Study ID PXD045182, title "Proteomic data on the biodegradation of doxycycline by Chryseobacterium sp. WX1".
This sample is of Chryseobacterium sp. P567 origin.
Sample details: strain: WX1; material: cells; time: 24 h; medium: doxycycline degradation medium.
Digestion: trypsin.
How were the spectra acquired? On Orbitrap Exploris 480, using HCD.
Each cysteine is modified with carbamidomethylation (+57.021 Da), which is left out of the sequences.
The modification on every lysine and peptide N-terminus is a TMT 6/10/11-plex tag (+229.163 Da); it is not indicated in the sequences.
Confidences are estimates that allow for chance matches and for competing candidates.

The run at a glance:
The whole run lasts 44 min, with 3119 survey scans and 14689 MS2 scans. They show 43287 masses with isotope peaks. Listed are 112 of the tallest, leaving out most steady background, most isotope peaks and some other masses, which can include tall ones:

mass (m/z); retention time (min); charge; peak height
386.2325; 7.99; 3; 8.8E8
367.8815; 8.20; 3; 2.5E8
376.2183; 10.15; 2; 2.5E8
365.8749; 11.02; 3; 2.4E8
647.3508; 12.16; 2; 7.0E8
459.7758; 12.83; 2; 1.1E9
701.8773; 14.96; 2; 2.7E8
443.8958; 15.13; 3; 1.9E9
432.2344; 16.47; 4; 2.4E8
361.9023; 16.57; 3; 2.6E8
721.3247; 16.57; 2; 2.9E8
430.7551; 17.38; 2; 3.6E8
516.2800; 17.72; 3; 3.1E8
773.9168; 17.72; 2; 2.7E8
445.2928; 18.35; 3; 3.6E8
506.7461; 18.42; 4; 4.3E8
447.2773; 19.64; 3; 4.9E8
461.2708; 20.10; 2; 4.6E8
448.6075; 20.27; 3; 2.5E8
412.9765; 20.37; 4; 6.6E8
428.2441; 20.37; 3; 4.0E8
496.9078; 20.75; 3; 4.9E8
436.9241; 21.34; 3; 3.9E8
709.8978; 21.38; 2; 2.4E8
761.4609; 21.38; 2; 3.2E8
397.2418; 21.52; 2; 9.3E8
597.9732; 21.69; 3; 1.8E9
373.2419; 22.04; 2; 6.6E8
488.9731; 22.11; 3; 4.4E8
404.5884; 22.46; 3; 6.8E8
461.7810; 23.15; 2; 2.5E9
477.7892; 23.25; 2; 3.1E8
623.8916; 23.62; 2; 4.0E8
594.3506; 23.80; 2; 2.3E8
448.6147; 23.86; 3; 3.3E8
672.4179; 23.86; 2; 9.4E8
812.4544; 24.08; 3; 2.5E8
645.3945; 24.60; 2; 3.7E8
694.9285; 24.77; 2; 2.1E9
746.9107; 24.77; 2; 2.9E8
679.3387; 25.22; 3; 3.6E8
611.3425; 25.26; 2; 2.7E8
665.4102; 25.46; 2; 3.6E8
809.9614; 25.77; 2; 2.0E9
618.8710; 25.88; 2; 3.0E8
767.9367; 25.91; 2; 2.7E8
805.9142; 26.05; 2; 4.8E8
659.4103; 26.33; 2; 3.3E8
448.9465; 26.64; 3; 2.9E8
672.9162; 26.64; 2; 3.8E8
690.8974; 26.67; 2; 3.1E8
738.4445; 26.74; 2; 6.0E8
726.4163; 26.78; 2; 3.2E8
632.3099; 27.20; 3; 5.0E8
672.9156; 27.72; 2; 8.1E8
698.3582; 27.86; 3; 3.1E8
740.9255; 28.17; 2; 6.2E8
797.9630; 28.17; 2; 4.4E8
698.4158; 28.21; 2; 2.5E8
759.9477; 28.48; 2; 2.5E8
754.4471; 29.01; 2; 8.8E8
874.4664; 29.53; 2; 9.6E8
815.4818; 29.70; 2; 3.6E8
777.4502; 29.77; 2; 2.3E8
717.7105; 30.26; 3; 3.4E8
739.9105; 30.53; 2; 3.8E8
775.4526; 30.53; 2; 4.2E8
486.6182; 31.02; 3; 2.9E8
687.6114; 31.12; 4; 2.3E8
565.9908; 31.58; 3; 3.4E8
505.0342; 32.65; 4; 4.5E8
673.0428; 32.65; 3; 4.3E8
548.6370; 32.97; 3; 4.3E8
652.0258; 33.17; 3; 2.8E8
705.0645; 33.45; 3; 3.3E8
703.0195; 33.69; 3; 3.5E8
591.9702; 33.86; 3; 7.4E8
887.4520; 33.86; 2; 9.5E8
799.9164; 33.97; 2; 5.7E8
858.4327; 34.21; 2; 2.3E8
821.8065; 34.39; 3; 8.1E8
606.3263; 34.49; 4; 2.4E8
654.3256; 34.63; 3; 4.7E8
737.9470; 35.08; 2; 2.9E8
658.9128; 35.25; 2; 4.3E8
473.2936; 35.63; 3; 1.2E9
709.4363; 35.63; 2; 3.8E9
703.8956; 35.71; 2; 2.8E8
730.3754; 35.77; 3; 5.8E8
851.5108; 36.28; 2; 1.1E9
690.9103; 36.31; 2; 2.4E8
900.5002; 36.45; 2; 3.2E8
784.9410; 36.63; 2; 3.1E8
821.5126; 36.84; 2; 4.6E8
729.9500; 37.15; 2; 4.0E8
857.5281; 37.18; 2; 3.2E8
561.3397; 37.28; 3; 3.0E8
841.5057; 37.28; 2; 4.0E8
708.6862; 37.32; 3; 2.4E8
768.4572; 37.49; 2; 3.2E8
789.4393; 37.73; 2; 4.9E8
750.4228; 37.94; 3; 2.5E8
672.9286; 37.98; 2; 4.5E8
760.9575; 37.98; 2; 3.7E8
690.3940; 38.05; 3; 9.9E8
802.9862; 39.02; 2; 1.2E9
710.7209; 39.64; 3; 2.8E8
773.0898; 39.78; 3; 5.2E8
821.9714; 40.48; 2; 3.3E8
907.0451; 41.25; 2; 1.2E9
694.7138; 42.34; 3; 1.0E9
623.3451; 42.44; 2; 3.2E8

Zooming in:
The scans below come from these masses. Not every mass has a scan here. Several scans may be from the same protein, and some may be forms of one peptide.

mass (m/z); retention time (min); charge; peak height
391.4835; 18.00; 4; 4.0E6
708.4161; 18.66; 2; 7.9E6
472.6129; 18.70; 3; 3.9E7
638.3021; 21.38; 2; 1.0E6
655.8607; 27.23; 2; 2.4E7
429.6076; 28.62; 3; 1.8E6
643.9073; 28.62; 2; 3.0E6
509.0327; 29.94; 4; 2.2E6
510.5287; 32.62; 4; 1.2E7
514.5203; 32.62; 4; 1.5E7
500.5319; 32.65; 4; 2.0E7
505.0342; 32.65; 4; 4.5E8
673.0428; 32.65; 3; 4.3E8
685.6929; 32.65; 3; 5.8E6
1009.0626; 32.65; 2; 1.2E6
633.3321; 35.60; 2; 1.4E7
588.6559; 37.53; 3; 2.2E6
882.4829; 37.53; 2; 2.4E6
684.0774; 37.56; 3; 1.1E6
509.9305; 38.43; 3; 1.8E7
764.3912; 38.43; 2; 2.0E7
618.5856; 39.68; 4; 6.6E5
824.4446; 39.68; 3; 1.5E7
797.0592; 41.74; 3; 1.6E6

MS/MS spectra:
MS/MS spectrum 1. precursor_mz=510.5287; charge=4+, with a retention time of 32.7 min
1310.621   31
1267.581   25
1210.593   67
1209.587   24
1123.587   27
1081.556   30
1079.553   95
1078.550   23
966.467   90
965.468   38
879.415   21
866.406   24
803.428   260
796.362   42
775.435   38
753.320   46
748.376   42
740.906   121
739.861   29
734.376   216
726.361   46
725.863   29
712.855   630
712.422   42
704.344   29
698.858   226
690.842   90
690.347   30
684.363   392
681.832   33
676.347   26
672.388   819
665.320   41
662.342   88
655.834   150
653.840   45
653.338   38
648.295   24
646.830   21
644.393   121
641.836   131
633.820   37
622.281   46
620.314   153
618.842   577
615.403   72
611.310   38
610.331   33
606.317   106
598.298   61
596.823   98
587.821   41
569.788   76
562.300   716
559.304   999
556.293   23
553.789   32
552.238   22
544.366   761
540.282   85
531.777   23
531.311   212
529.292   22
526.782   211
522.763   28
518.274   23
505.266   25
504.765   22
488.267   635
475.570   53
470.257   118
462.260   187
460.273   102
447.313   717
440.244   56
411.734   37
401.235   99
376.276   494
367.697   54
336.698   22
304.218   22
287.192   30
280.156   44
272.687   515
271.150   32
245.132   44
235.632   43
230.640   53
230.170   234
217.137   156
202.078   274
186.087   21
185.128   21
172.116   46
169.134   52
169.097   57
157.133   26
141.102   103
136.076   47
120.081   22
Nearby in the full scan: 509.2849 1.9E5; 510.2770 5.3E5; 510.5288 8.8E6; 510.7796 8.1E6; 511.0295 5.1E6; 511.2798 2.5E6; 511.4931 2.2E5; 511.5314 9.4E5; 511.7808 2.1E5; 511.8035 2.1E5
Peak assignments: none made
Candidate peptides: unknown

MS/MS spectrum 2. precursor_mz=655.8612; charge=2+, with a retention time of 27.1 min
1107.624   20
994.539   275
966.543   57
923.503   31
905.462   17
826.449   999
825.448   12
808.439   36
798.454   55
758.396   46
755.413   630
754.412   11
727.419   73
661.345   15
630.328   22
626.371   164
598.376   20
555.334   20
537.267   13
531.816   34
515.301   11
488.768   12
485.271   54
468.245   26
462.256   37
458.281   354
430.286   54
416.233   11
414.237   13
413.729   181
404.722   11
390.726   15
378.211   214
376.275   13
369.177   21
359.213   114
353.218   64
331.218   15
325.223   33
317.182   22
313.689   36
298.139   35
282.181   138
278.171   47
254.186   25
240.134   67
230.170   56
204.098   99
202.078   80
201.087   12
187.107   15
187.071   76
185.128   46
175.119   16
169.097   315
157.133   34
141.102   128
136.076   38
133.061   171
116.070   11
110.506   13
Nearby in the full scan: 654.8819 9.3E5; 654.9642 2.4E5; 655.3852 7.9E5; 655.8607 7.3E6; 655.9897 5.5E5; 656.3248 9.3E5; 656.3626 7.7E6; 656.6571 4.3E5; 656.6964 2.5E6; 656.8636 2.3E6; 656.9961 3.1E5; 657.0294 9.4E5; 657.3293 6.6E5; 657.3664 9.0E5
Peak assignments:
m/z 133.06: y1
m/z 141.10: PA-CO internal
m/z 157.13: AL-CO internal
m/z 169.10: PA internal
m/z 185.13: AL internal
m/z 187.07: y2-NH3
m/z 201.09: AE internal
m/z 204.10: y2
m/z 230.17: cleaved tag
m/z 240.13: APA internal
m/z 282.18: PAL internal
m/z 298.14: PAE internal
m/z 317.18: y3
m/z 331.22: a1
m/z 353.22: APAL internal
m/z 359.21: b1
m/z 369.18: PAEA internal
m/z 430.29: a2
m/z 458.28: b2
m/z 468.25: y5-NH3
m/z 485.27: y5
m/z 537.27: PAEAPA internal
m/z 555.33: b3
m/z 598.38: a4
m/z 626.37: b4
m/z 727.42: a5
m/z 755.41: b5
m/z 798.45: a6
m/z 808.44: b6-H2O
m/z 826.45: b6
m/z 923.50: b7
m/z 966.54: a8
m/z 994.54: b8
m/z 1107.62: b9
Candidate peptides:
1. EVPAEAPALAN (confidence 0.99)
From: cytochrome-c oxidase (ccoN, A0AAD0YWJ4, Chryseobacterium indologenes)

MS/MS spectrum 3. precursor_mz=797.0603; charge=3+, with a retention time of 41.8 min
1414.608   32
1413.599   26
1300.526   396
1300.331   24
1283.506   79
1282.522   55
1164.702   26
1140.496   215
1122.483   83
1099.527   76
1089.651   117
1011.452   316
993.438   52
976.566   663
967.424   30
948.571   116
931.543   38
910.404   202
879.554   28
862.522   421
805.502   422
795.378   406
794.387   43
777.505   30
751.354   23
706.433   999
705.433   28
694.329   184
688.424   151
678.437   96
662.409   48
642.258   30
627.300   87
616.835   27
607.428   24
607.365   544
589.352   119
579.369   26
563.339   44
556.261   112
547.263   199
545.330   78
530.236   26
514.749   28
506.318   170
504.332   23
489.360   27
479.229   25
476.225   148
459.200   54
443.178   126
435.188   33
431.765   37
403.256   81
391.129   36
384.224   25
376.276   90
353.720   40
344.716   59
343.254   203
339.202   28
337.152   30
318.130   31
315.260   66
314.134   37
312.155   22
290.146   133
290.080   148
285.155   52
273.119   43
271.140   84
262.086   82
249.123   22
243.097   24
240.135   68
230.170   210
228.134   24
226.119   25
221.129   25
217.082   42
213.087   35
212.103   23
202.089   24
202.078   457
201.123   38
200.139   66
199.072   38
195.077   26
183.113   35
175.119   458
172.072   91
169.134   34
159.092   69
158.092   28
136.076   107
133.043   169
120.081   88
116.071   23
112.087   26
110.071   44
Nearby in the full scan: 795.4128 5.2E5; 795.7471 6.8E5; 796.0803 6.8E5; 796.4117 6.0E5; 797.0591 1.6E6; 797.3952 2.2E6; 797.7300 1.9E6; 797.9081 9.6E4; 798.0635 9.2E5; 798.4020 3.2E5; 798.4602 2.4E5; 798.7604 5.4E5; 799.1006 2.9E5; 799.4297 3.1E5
Peak assignments:
m/z 112.09: Imm-R-NH3
m/z 120.08: Imm-F
m/z 133.04: Imm-C(cam)
m/z 136.08: Imm-Y
m/z 158.09: y1-NH3
m/z 159.09: Imm-W
m/z 172.07: GN internal
m/z 175.12: y1
m/z 183.11: TV-H2O internal
m/z 199.07: TD-H2O internal
m/z 200.14: NI-CO internal
m/z 201.12: TV internal
m/z 217.08: TD internal
m/z 221.13: TF-CO internal
m/z 228.13: NI internal
m/z 230.17: cleaved tag
m/z 249.12: TF internal
m/z 262.09: CE-CO internal
m/z 271.14: VGN internal
m/z 273.12: y2-NH3
m/z 285.16: GNI internal
m/z 290.08: CE internal
m/z 290.15: y2
m/z 315.26: a1
m/z 318.13: TDT internal
m/z 343.25: b1
m/z 384.22: VGNI internal
m/z 391.13: CET internal
m/z 435.19: DTFA internal
m/z 459.20: y3-NH3
m/z 476.23: y3
m/z 506.32: b2
m/z 530.24: y4-NH3
m/z 547.26: y4
m/z 579.37: a3
m/z 589.35: b3-H2O
m/z 607.37: b3
m/z 642.26: y10-NH3^2+
m/z 678.44: a4
m/z 688.42: b4-H2O
m/z 694.33: y5
m/z 706.43: b4
m/z 777.51: a5
m/z 795.38: y6
m/z 805.50: b5
m/z 862.52: b6
m/z 910.40: y7
m/z 948.57: a7
m/z 976.57: b7
m/z 993.44: y8-H2O
m/z 1011.45: y8
m/z 1089.65: b8
m/z 1122.48: y9-H2O
m/z 1140.50: y9
m/z 1282.52: y10-H2O
m/z 1283.51: y10-NH3
m/z 1300.53: y10
m/z 1413.60: y11
m/z 1414.61: y11 iso1
Candidate peptides:
1. IYTVVGNICETDTFAWDR (confidence 0.99)
From: Diaminopimelate decarboxylase (lysA, A0A411DP86, Chryseobacterium indologenes)

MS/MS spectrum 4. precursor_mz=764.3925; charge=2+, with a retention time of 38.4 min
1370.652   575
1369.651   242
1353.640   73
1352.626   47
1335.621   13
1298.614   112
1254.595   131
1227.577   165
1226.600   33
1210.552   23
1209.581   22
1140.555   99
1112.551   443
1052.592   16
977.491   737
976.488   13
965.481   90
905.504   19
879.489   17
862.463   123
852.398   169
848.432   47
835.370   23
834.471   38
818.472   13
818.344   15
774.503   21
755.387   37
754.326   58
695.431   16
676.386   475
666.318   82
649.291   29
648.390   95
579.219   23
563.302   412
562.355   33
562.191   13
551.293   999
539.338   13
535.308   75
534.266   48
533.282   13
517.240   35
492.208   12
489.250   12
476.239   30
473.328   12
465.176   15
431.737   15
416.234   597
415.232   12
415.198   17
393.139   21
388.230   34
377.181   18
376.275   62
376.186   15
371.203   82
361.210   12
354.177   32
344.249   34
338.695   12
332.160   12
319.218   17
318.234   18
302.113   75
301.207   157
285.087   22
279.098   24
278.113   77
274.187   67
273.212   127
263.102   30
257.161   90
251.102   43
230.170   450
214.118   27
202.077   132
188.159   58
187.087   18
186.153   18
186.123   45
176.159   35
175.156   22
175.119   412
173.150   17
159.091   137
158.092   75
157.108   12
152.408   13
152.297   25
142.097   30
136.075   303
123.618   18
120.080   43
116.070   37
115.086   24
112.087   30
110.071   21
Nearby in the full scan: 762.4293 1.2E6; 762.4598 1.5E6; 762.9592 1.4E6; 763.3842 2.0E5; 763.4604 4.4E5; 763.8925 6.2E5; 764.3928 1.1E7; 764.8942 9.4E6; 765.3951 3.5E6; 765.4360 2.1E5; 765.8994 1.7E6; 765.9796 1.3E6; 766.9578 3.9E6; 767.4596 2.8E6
Peak assignments:
m/z 112.09: Imm-R-NH3
m/z 120.08: Imm-F
m/z 136.08: Imm-Y
m/z 157.11: y1-H2O
m/z 158.09: y1-NH3
m/z 159.09: Imm-W
m/z 175.12: y1
m/z 186.12: NV-CO internal
m/z 214.12: NV internal
m/z 230.17: cleaved tag
m/z 251.10: DY-CO internal
m/z 257.16: y2-NH3
m/z 263.10: DF internal
m/z 273.21: a1
m/z 274.19: y2
m/z 278.11: YN internal
m/z 279.10: DY internal
m/z 301.21: b1
m/z 302.11: WD internal
m/z 371.20: y3-NH3
m/z 376.19: DFI internal
m/z 377.18: YNV internal
m/z 388.23: y3
m/z 393.14: DYN internal
m/z 415.20: IWD internal
m/z 416.23: b2
m/z 465.18: WDY internal
m/z 492.21: DYNV internal
m/z 533.28: y4-H2O
m/z 534.27: y4-NH3
m/z 535.31: a3
m/z 551.29: y4
m/z 563.30: b3
m/z 579.22: WDYN internal
m/z 648.39: a4
m/z 649.29: y5-NH3
m/z 666.32: y5
m/z 676.39: b4
m/z 755.39: prec-H2O^2+
m/z 834.47: a5
m/z 835.37: y6-NH3
m/z 852.40: y6
m/z 862.46: b5
m/z 965.48: y7
m/z 977.49: b6
m/z 1112.55: y8
m/z 1140.56: b7
m/z 1210.55: y9-NH3
m/z 1226.60: a8
m/z 1227.58: y9
m/z 1254.60: b8
Candidate peptides:
1. ADFIWDYNVR (confidence 0.99)
From: Membrane protein insertase YidC (yidC, A0A411DKB3, Chryseobacterium indologenes)

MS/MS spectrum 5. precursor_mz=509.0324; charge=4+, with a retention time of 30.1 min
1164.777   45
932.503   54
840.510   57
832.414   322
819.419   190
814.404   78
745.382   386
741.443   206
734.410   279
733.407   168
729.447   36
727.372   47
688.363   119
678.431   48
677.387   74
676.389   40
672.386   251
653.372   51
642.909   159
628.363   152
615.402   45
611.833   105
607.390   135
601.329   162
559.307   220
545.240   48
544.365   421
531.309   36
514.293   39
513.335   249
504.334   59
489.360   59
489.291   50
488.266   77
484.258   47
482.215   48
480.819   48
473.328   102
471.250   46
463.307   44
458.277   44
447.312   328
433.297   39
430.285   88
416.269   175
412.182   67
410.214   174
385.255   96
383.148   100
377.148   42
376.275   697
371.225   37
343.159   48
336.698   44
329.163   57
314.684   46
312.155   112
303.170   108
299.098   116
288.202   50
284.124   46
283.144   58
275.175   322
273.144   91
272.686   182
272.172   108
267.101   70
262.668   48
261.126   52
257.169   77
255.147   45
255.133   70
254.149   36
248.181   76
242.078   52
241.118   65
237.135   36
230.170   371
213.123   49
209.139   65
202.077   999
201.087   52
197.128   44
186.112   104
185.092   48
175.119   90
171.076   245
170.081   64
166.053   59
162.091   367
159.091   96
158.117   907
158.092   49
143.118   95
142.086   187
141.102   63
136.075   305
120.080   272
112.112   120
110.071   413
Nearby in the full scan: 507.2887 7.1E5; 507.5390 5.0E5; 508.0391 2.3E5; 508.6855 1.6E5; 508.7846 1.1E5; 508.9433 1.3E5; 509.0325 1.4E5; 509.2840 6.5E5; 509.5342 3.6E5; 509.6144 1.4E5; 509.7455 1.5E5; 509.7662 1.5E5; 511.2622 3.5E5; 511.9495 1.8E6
Peak assignments:
m/z 230.17: cleaved tag
m/z 272.69: y3^2+
m/z 376.28: y1
m/z 430.29: y2-NH3
m/z 447.31: y2
m/z 488.27: b3
m/z 531.31: a4
m/z 544.37: y3
m/z 559.31: b4
m/z 615.40: y4
m/z 672.39: b5
m/z 729.45: y5
m/z 819.42: b6
m/z 932.50: b7
Candidate peptides:
1. GNSALM(+15.99)IAETANAPAK (confidence 0.99)
From: Large ribosomal subunit protein uL10 (rplJ, A0A411DI83, Chryseobacterium indologenes)

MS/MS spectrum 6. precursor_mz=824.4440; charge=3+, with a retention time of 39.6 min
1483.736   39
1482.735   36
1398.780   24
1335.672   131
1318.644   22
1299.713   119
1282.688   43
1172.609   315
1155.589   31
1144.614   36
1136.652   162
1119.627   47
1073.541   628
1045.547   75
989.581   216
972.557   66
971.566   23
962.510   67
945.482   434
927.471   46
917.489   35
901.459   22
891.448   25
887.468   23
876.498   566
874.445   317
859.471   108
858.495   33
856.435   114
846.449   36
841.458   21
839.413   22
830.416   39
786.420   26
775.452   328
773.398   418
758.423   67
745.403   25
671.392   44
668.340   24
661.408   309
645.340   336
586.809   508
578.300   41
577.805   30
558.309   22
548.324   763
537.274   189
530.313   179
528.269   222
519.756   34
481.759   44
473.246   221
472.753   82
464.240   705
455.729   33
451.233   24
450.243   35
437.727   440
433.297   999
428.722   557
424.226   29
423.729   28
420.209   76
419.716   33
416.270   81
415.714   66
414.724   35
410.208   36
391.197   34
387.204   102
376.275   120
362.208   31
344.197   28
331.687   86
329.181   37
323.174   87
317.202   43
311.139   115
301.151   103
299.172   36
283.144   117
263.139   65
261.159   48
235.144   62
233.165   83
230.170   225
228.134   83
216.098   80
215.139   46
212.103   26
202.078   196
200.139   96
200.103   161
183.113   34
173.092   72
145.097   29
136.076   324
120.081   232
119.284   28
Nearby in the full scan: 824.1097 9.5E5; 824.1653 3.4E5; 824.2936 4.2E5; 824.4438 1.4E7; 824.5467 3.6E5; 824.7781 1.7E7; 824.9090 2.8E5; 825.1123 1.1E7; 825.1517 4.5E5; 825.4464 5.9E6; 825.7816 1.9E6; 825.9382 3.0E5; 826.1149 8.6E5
Peak assignments:
m/z 120.08: Imm-F
m/z 136.08: Imm-Y
m/z 145.10: TA-CO internal
m/z 173.09: TA internal
m/z 200.10: AQ internal
m/z 200.14: QV-CO internal
m/z 215.14: IT internal
m/z 216.10: TN internal
m/z 228.13: QV internal
m/z 230.17: cleaved tag
m/z 233.17: FI-CO internal
m/z 235.14: VY-CO internal
m/z 261.16: FI internal
m/z 263.14: VY internal
m/z 283.14: YF-CO internal
m/z 299.17: AQV internal
m/z 301.15: QTA internal
m/z 311.14: YF internal
m/z 317.20: b1
m/z 329.18: ITN internal
m/z 344.20: FIT-H2O internal
m/z 362.21: FIT internal
m/z 376.28: y1
m/z 391.20: QVY internal
m/z 410.21: VYF internal
m/z 416.27: b2
m/z 424.23: YFI internal
m/z 433.30: y2
m/z 530.31: b3
m/z 548.32: y3
m/z 645.34: b4
m/z 661.41: y4
m/z 745.40: a5
m/z 758.42: y5-NH3
m/z 773.40: b5
m/z 775.45: y5
m/z 841.46: y13-NH3^2+
m/z 846.45: a6
m/z 856.44: b6-H2O
m/z 858.50: y6-H2O
m/z 859.47: y6-NH3
m/z 874.45: b6
m/z 876.50: y6
m/z 917.49: a7
m/z 927.47: b7-H2O
m/z 945.48: b7
m/z 962.51: y15-H2O^2+
m/z 971.57: y7-H2O
m/z 972.56: y7-NH3
m/z 989.58: y7
m/z 1045.55: a8
m/z 1073.54: b8
m/z 1119.63: y8-NH3
m/z 1136.65: y8
m/z 1144.61: a9
m/z 1155.59: b9-NH3
m/z 1172.61: b9
m/z 1282.69: y9-NH3
m/z 1299.71: y9
m/z 1318.64: b10-NH3
m/z 1335.67: b10
m/z 1398.78: y10
m/z 1482.74: b11
m/z 1483.74: b11 iso1
Candidate peptides:
1. SVNDQTAQVYFITNLDGK (confidence 0.99)
From: Ribosome maturation factor RimM (rimM, A0A1Z3W3Z3, Chryseobacterium indologenes)

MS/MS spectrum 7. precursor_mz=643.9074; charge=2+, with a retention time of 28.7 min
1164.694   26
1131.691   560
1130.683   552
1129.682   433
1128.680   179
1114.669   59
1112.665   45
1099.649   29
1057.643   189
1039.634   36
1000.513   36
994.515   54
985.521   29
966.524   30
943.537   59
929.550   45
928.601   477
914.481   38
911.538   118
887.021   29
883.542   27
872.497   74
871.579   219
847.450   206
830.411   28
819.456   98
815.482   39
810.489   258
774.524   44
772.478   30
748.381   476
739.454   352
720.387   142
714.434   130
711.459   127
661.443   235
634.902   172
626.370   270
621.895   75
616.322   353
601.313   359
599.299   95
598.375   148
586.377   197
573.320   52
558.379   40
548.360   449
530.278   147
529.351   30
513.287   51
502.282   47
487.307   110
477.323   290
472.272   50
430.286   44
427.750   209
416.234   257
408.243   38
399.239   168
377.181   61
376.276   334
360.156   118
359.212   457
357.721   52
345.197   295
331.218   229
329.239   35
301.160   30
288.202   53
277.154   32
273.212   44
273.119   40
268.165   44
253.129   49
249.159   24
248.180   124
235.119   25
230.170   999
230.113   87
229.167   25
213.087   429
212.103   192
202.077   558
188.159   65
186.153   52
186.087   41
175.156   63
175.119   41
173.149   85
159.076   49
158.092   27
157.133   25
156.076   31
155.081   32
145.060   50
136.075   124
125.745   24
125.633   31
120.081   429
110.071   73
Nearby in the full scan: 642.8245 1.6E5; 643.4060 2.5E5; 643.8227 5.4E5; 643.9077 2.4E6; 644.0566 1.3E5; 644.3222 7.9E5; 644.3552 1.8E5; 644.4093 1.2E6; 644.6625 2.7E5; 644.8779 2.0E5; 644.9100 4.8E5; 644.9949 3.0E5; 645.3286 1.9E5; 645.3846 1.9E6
Peak assignments:
m/z 230.17: cleaved tag
m/z 268.17: GPL internal
m/z 331.22: a1
m/z 359.21: b1
m/z 376.28: y1
m/z 416.23: b2
m/z 477.32: y2
m/z 513.29: b3
m/z 548.36: y3
m/z 598.38: a4
m/z 626.37: b4
m/z 634.90: prec-H2O^2+
m/z 661.44: y4
m/z 711.46: a5
m/z 739.45: b5
m/z 774.52: y5
m/z 810.49: b6
m/z 871.58: y6
m/z 883.54: a7
m/z 911.54: b7
m/z 928.60: y7
Candidate peptides:
1. EGPLLATK (confidence 0.99)
From: cytochrome-c oxidase (ccoN, A0AAD0YWJ4, Chryseobacterium indologenes)

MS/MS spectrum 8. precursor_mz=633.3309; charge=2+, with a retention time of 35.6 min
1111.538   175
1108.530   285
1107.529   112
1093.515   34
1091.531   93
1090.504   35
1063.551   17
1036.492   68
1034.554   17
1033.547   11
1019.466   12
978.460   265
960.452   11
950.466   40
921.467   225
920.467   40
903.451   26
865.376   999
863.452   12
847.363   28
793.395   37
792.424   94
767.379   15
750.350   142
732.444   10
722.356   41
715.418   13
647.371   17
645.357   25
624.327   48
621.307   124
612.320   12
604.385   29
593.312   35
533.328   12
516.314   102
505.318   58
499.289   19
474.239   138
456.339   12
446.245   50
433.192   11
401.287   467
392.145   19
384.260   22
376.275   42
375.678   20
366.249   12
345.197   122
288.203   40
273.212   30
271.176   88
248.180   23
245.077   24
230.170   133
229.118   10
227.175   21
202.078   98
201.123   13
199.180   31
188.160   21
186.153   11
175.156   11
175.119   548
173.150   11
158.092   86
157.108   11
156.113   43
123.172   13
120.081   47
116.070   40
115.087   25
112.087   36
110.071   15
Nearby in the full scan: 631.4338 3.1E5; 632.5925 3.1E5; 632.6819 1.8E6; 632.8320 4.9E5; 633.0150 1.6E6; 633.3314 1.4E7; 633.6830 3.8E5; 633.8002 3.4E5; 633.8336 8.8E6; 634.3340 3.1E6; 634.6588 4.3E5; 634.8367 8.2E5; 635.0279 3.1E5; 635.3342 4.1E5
Peak assignments:
m/z 112.09: Imm-R-NH3
m/z 120.08: Imm-F
m/z 157.11: y1-H2O
m/z 158.09: y1-NH3
m/z 175.12: y1
m/z 199.18: LL-CO internal
m/z 201.12: DL-CO internal
m/z 227.18: LL internal
m/z 229.12: DL internal
m/z 230.17: cleaved tag
m/z 245.08: ED internal
m/z 271.18: y2-NH3
m/z 288.20: y2
m/z 345.20: b1
m/z 384.26: y3-NH3
m/z 392.15: FED internal
m/z 401.29: y3
m/z 446.25: a2
m/z 474.24: b2
m/z 499.29: y4-NH3
m/z 516.31: y4
m/z 593.31: a3
m/z 621.31: b3
m/z 624.33: prec-H2O^2+
m/z 645.36: y5
m/z 722.36: a4
m/z 750.35: b4
m/z 792.42: y6
m/z 847.36: b5-H2O
m/z 865.38: b5
m/z 903.45: y7-H2O
m/z 921.47: y7
m/z 950.47: a6
m/z 960.45: b6-H2O
m/z 978.46: b6
Candidate peptides:
1. DEFEDLLR (confidence 0.99)
From: Diaminopimelate decarboxylase (lysA, A0A411DP86, Chryseobacterium indologenes)

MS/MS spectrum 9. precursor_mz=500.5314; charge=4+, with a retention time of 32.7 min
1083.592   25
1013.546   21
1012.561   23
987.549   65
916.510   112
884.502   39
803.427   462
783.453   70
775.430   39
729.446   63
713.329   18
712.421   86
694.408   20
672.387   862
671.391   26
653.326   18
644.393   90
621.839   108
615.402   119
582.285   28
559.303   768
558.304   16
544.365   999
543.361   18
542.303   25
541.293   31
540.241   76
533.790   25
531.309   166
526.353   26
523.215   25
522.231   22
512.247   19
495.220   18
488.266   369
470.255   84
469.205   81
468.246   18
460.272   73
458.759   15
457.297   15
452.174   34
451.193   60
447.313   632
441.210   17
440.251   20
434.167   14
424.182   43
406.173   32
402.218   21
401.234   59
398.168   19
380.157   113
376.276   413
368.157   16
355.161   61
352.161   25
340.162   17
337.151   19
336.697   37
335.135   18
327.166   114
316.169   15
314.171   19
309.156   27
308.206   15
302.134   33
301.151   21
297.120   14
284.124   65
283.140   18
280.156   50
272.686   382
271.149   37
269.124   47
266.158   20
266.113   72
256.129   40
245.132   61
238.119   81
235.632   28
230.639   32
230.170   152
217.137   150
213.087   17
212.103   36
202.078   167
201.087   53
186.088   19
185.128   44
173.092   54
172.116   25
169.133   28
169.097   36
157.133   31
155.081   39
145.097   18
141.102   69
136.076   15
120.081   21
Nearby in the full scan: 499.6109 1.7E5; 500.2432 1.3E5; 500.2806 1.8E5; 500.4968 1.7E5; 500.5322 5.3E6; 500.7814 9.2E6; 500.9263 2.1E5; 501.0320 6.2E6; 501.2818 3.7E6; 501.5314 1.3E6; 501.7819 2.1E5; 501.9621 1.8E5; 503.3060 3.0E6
Compared with scan 5, this peptide measures about 34.00 Da lighter. Recurring here: scan 5's b4, b5, y1, y2, y3, y3^2+, y4 and y5.
Peak assignments:
m/z 141.10: AP-CO internal
m/z 155.08: T(-18.01)A internal
m/z 157.13: AL-CO internal
m/z 169.10: AP internal
m/z 173.09: AE-CO internal
m/z 185.13: AL internal
m/z 186.09: AN internal
m/z 201.09: AE internal
m/z 213.09: ET(-18.01) internal
m/z 217.14: LM-CO internal
m/z 230.17: cleaved tag
m/z 245.13: LM internal
m/z 266.11: AET(-18.01)-H2O internal
m/z 269.12: T(-18.01)AN internal
m/z 272.69: y3^2+
m/z 283.14: NAP internal
m/z 284.12: AET(-18.01) internal
m/z 308.21: y4^2+
m/z 314.17: IAE internal
m/z 316.17: ALM internal
m/z 340.16: T(-18.01)ANA internal
m/z 355.16: AET(-18.01)A internal
m/z 376.28: y1
m/z 398.17: ET(-18.01)AN internal
m/z 401.23: b2
m/z 447.31: y2
m/z 460.27: a3
m/z 470.26: b3-H2O
m/z 488.27: b3
m/z 526.35: y3-H2O
m/z 531.31: a4
m/z 533.79: y9-NH3^2+
m/z 541.29: b4-H2O
m/z 542.30: y9^2+
m/z 544.37: y3
m/z 559.30: b4
m/z 615.40: y4
m/z 644.39: a5
m/z 672.39: b5
m/z 712.42: y5-NH3
m/z 729.45: y5
m/z 775.43: a6
m/z 783.45: y6-NH3
m/z 803.43: b6
m/z 916.51: b7
m/z 987.55: b8
m/z 1012.56: y8
m/z 1083.59: y9
Candidate peptides:
1. GNSALMIAET(-18.01)ANAPAK (confidence 0.55)
2. GNSALMIAE(-18.01)TANAPAK (confidence 0.30)
The doubt is over which residue is modified.
From: Large ribosomal subunit protein uL10 (rplJ, A0A411DI83, Chryseobacterium indologenes)

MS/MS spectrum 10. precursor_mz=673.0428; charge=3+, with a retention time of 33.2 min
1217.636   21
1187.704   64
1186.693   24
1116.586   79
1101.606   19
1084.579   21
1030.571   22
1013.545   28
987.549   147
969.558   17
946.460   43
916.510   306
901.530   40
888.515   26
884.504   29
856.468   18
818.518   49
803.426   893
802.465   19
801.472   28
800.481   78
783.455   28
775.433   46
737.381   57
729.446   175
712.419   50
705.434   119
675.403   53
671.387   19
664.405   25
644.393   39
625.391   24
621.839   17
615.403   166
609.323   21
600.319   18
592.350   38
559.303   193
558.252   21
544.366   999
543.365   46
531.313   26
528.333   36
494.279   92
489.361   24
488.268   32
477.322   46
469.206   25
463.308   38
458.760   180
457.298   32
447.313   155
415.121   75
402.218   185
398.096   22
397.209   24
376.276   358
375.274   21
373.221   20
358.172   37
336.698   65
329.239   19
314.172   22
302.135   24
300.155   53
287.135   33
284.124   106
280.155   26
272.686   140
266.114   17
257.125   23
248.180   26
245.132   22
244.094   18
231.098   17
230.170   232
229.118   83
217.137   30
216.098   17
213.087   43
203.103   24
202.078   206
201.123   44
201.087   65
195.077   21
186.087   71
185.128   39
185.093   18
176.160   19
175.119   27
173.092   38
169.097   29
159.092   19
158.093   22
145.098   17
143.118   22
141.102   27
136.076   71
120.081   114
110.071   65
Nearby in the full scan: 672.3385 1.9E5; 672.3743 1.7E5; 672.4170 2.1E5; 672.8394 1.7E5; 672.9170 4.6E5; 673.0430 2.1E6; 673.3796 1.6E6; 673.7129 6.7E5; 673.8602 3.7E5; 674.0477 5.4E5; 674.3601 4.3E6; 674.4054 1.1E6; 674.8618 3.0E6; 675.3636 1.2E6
Compared with scan 5, this peptide measures about 15.99 Da lighter. Recurring here: that scan's b3, b4, y1, y2, y3, y3^2+, y4 and y5. Shifted by that mass: that scan's b6 to 803.43, b7 to 916.51.
Peak assignments:
m/z 141.10: AP-CO internal
m/z 145.10: TA-CO internal
m/z 158.09: AN-CO internal
m/z 169.10: AP internal
m/z 173.09: TA internal
m/z 185.13: AL internal
m/z 186.09: AN internal
m/z 201.09: AE internal
m/z 203.10: ET-CO internal
m/z 213.09: ET-H2O internal
m/z 217.14: LM-CO internal
m/z 230.17: cleaved tag
m/z 231.10: ET internal
m/z 245.13: LM internal
m/z 257.13: ANA internal
m/z 272.69: y3^2+
m/z 284.12: AET-H2O internal
m/z 287.14: TAN internal
m/z 302.14: AET internal
m/z 314.17: IAE internal
m/z 358.17: TANA internal
m/z 376.28: y1
m/z 447.31: y2
m/z 488.27: b3
m/z 531.31: a4
m/z 544.37: y3
m/z 559.30: b4
m/z 615.40: y4
m/z 712.42: y5-NH3
m/z 729.45: y5
m/z 775.43: a6
m/z 783.46: y6-NH3
m/z 800.48: y6
m/z 803.43: b6
m/z 884.50: y7-NH3
m/z 888.52: a7
m/z 901.53: y7
m/z 916.51: b7
m/z 987.55: b8
m/z 1013.55: y8-NH3
m/z 1030.57: y8
m/z 1084.58: y9-NH3
m/z 1101.61: y9
m/z 1116.59: b9
m/z 1217.64: b10
Candidate peptides:
1. GNSALMIAETANAPAK (confidence 0.99)
From: Large ribosomal subunit protein uL10 (rplJ, A0A411DI83, Chryseobacterium indologenes)

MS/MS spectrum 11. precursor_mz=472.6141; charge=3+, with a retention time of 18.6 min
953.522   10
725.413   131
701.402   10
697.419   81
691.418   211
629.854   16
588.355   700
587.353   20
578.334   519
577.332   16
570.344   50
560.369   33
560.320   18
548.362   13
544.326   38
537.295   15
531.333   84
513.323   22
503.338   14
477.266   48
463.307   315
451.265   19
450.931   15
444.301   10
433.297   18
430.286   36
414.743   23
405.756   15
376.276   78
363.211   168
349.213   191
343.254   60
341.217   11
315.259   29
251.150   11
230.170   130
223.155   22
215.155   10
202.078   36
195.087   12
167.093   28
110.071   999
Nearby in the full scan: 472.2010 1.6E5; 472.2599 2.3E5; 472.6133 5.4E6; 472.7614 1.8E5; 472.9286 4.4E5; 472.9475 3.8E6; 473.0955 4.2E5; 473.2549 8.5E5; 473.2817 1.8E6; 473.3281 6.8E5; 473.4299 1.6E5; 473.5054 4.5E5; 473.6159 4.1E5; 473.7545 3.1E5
Peak assignments:
m/z 110.07: Imm-H
m/z 167.09: GH-CO internal
m/z 195.09: GH internal
m/z 223.16: y2-H2O^2+
m/z 230.17: cleaved tag
m/z 251.15: HI internal
m/z 315.26: a1
m/z 343.25: b1
m/z 363.21: b5^2+
m/z 376.28: y1
m/z 414.74: y5^2+
m/z 430.29: b2
m/z 463.31: y2
m/z 477.27: b7^2+
m/z 503.34: a3
m/z 513.32: b3-H2O
m/z 531.33: b3
m/z 537.30: y8^2+
m/z 560.32: y3-H2O
m/z 570.34: b4-H2O
m/z 578.33: y3
m/z 588.36: b4
m/z 691.42: y4
m/z 697.42: a5
m/z 725.41: b5
m/z 953.52: b7
Candidate peptides:
1. ISTGHIDSK (confidence 0.99)
From: Diaminopimelate decarboxylase (lysA, A0A411DP86, Chryseobacterium indologenes)

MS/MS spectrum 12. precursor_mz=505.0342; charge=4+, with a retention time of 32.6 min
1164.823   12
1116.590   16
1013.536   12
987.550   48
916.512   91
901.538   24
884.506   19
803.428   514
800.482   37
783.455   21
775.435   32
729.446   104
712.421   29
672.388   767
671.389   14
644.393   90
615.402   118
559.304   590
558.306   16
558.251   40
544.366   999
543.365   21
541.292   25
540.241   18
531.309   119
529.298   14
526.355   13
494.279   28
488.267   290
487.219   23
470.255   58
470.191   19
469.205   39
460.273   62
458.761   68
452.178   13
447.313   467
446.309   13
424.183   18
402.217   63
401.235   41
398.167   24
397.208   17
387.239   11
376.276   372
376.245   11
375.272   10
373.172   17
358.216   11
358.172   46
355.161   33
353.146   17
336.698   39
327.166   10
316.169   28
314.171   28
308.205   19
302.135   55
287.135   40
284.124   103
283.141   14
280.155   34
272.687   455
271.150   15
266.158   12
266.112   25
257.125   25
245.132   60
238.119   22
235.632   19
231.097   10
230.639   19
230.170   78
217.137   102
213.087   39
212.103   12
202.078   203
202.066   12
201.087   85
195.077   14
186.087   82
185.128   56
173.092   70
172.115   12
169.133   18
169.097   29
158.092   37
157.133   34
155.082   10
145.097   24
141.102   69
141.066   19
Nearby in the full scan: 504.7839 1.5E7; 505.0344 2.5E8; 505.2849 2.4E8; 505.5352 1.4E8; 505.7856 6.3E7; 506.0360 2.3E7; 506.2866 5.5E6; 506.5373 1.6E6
The same neutral mass as scan 10, in a different charge state. Shared peaks include that scan's y1, y2, y3, y3^2+, y4, y5, y6 and y7.
Peak assignments:
m/z 141.10: AP-CO internal
m/z 145.10: TA-CO internal
m/z 155.08: TA-H2O internal
m/z 157.13: AL-CO internal
m/z 158.09: AN-CO internal
m/z 169.10: AP internal
m/z 173.09: TA internal
m/z 185.13: AL internal
m/z 186.09: AN internal
m/z 201.09: AE internal
m/z 213.09: ET-H2O internal
m/z 217.14: LM-CO internal
m/z 230.17: cleaved tag
m/z 231.10: ET internal
m/z 245.13: LM internal
m/z 257.13: ANA internal
m/z 272.69: y3^2+
m/z 283.14: NAP internal
m/z 284.12: AET-H2O internal
m/z 287.14: TAN internal
m/z 302.14: AET internal
m/z 308.21: y4^2+
m/z 314.17: IAE internal
m/z 316.17: ALM internal
m/z 358.17: TANA internal
m/z 358.22: LMI internal
m/z 373.17: AETA internal
m/z 376.28: y1
m/z 401.24: b2
m/z 447.31: y2
m/z 460.27: a3
m/z 470.26: b3-H2O
m/z 488.27: b3
m/z 526.36: y3-H2O
m/z 531.31: a4
m/z 541.29: b4-H2O
m/z 544.37: y3
m/z 559.30: b4
m/z 615.40: y4
m/z 644.39: a5
m/z 672.39: b5
m/z 712.42: y5-NH3
m/z 729.45: y5
m/z 775.44: a6
m/z 783.46: y6-NH3
m/z 800.48: y6
m/z 803.43: b6
m/z 884.51: y7-NH3
m/z 901.54: y7
m/z 916.51: b7
m/z 987.55: b8
m/z 1116.59: b9
Candidate peptides:
1. GNSALMIAETANAPAK (confidence 0.99)
From: Large ribosomal subunit protein uL10 (rplJ, A0A411DI83, Chryseobacterium indologenes)

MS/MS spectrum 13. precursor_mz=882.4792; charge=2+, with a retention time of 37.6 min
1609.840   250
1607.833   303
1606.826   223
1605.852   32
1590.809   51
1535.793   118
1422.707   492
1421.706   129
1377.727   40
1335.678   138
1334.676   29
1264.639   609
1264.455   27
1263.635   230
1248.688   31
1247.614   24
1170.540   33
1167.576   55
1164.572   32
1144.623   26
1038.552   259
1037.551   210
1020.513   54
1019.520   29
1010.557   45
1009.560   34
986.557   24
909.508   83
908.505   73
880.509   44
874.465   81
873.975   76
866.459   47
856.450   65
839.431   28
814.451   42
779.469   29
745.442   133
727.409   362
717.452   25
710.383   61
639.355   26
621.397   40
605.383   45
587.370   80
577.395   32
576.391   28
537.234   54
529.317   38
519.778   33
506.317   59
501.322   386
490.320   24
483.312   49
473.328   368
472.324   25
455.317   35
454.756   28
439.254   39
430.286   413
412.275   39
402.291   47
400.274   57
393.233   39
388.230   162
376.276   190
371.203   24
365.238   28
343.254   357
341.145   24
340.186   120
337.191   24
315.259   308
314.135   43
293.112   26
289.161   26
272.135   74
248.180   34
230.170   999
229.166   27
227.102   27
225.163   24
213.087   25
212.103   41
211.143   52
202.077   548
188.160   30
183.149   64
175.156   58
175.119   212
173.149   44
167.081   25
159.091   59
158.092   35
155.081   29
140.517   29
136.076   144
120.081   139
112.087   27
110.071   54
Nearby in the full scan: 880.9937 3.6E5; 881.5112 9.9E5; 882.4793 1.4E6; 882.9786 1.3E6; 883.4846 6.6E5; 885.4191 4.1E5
Peak assignments:
m/z 112.09: Imm-R-NH3
m/z 120.08: Imm-F
m/z 136.08: Imm-Y
m/z 158.09: y1-NH3
m/z 175.12: y1
m/z 230.17: cleaved tag
m/z 272.14: y2-NH3
m/z 289.16: y2
m/z 315.26: a1
m/z 340.19: EPL internal
m/z 343.25: b1
m/z 371.20: y3-NH3
m/z 388.23: y3
m/z 402.29: a2
m/z 412.28: b2-H2O
m/z 430.29: b2
m/z 439.25: PLEV internal
m/z 473.33: a3
m/z 483.31: b3-H2O
m/z 501.32: b3
m/z 537.23: PFYE internal
m/z 710.38: y6-NH3
m/z 717.45: a5
m/z 727.41: y6
m/z 745.44: b5
m/z 839.43: y7-NH3
m/z 856.45: y7
m/z 880.51: a6
m/z 908.51: b6
m/z 909.51: b6 iso1
m/z 1009.56: a7
m/z 1019.52: y8
m/z 1037.55: b7
m/z 1038.55: b7 iso1
m/z 1263.64: y10
m/z 1334.68: y11
m/z 1421.71: y12
Candidate peptides:
1. ISAPFYEPLEVNR (confidence 0.99)
From: Uncharacterized protein (EU348_12460, A0A411DNK4, Chryseobacterium indologenes)

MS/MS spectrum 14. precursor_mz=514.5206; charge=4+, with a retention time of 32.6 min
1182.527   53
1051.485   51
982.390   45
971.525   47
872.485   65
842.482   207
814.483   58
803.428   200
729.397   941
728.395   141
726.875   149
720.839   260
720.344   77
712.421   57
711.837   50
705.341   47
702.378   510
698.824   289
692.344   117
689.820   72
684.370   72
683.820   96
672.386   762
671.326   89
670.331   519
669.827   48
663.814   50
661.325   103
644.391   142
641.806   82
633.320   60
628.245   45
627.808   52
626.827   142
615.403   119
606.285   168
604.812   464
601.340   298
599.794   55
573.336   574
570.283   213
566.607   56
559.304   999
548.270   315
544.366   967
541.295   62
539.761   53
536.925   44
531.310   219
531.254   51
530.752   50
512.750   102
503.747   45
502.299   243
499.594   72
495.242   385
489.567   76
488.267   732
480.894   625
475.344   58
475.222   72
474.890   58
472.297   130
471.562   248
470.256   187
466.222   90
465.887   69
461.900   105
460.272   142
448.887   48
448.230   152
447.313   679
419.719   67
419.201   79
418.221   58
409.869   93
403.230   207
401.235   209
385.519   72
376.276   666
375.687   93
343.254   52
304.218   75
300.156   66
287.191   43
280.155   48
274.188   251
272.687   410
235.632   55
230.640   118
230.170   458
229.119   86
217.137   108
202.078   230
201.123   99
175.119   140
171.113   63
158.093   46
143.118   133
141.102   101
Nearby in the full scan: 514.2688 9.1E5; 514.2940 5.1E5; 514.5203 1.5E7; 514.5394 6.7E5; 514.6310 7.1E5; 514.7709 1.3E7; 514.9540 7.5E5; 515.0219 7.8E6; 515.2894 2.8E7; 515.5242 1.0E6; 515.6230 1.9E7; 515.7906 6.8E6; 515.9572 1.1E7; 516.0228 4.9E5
Against scan 12, this peptide measures about 37.95 Da heavier. Shared peaks include that scan's b4, b5, b6, y1, y2, y3, y3^2+ and y4.
Peak assignments:
m/z 230.17: cleaved tag
m/z 272.69: y3^2+
m/z 287.19: b1
m/z 376.28: y1
m/z 401.24: b2
m/z 447.31: y2
m/z 460.27: a3
m/z 470.26: b3-H2O
m/z 488.27: b3
m/z 531.31: a4
m/z 541.30: b4-H2O
m/z 544.37: y3
m/z 559.30: b4
m/z 570.28: y9^2+
m/z 615.40: y4
m/z 626.83: y10^2+
m/z 644.39: a5
m/z 672.39: b5
m/z 692.34: y11^2+
m/z 712.42: y5-NH3
m/z 803.43: b6
m/z 1051.49: y8-NH3
Candidate peptides:
1. GNSALMIAETANAPAK with a calcium ion in place of two protons (+37.947 Da); the site is not settled (confidence 0.90)
From: Large ribosomal subunit protein uL10 (rplJ, A0A411DI83, Chryseobacterium indologenes)

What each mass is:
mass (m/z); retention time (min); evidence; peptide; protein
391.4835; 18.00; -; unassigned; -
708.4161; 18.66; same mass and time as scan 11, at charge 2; ISTGHIDSK; lysA
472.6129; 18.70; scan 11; ISTGHIDSK; lysA
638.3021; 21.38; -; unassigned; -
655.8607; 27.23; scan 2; EVPAEAPALAN; ccoN
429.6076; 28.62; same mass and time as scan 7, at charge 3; EGPLLATK; ccoN
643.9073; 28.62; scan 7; EGPLLATK; ccoN
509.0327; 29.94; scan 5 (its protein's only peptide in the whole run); GNSALM(+15.99)IAETANAPAK; rplJ (rests on one peptide)
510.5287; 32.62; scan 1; unassigned; -
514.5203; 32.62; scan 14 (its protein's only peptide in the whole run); GNSALMIAETANAPAK + a calcium ion in place of two protons (+37.947 Da) (site open); rplJ (rests on one peptide)
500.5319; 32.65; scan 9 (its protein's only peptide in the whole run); GNSALMIAET(-18.01)ANAPAK (site uncertain); rplJ (rests on one peptide)
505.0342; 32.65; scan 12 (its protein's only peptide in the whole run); GNSALMIAETANAPAK; rplJ (rests on one peptide)
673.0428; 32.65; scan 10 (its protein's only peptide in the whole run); GNSALMIAETANAPAK; rplJ (rests on one peptide)
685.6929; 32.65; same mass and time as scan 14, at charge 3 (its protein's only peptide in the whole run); GNSALMIAETANAPAK plus a calcium ion in place of two protons (+37.947 Da), site not determined; rplJ (rests on one peptide)
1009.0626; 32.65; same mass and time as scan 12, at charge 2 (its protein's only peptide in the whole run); GNSALMIAETANAPAK; rplJ (rests on one peptide)
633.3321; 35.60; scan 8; DEFEDLLR; lysA
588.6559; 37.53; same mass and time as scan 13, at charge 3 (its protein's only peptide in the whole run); ISAPFYEPLEVNR; Uncharacterized protein (A0A411DNK4) (rests on one peptide)
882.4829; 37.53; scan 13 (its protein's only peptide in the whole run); ISAPFYEPLEVNR; Uncharacterized protein (A0A411DNK4) (rests on one peptide)
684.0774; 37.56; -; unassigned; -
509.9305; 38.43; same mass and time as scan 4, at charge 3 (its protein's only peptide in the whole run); ADFIWDYNVR; yidC (rests on one peptide)
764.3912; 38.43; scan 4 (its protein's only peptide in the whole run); ADFIWDYNVR; yidC (rests on one peptide)
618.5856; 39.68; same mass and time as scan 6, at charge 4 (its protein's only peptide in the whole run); SVNDQTAQVYFITNLDGK; rimM (rests on one peptide)
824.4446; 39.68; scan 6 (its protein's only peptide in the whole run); SVNDQTAQVYFITNLDGK; rimM (rests on one peptide)
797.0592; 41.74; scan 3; IYTVVGNICETDTFAWDR; lysA

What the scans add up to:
- Scans 2 and 7: 2 peptides of cytochrome-c oxidase (ccoN, A0AAD0YWJ4, Chryseobacterium indologenes). These scans cover residues 347-354 and 491-501 of its 759 residues.
- Scans 3, 8 and 11: 3 peptides of Diaminopimelate decarboxylase (lysA, A0A411DP86, Chryseobacterium indologenes). These scans cover residues 146-154, 320-337 and 387-394 of its 401 residues.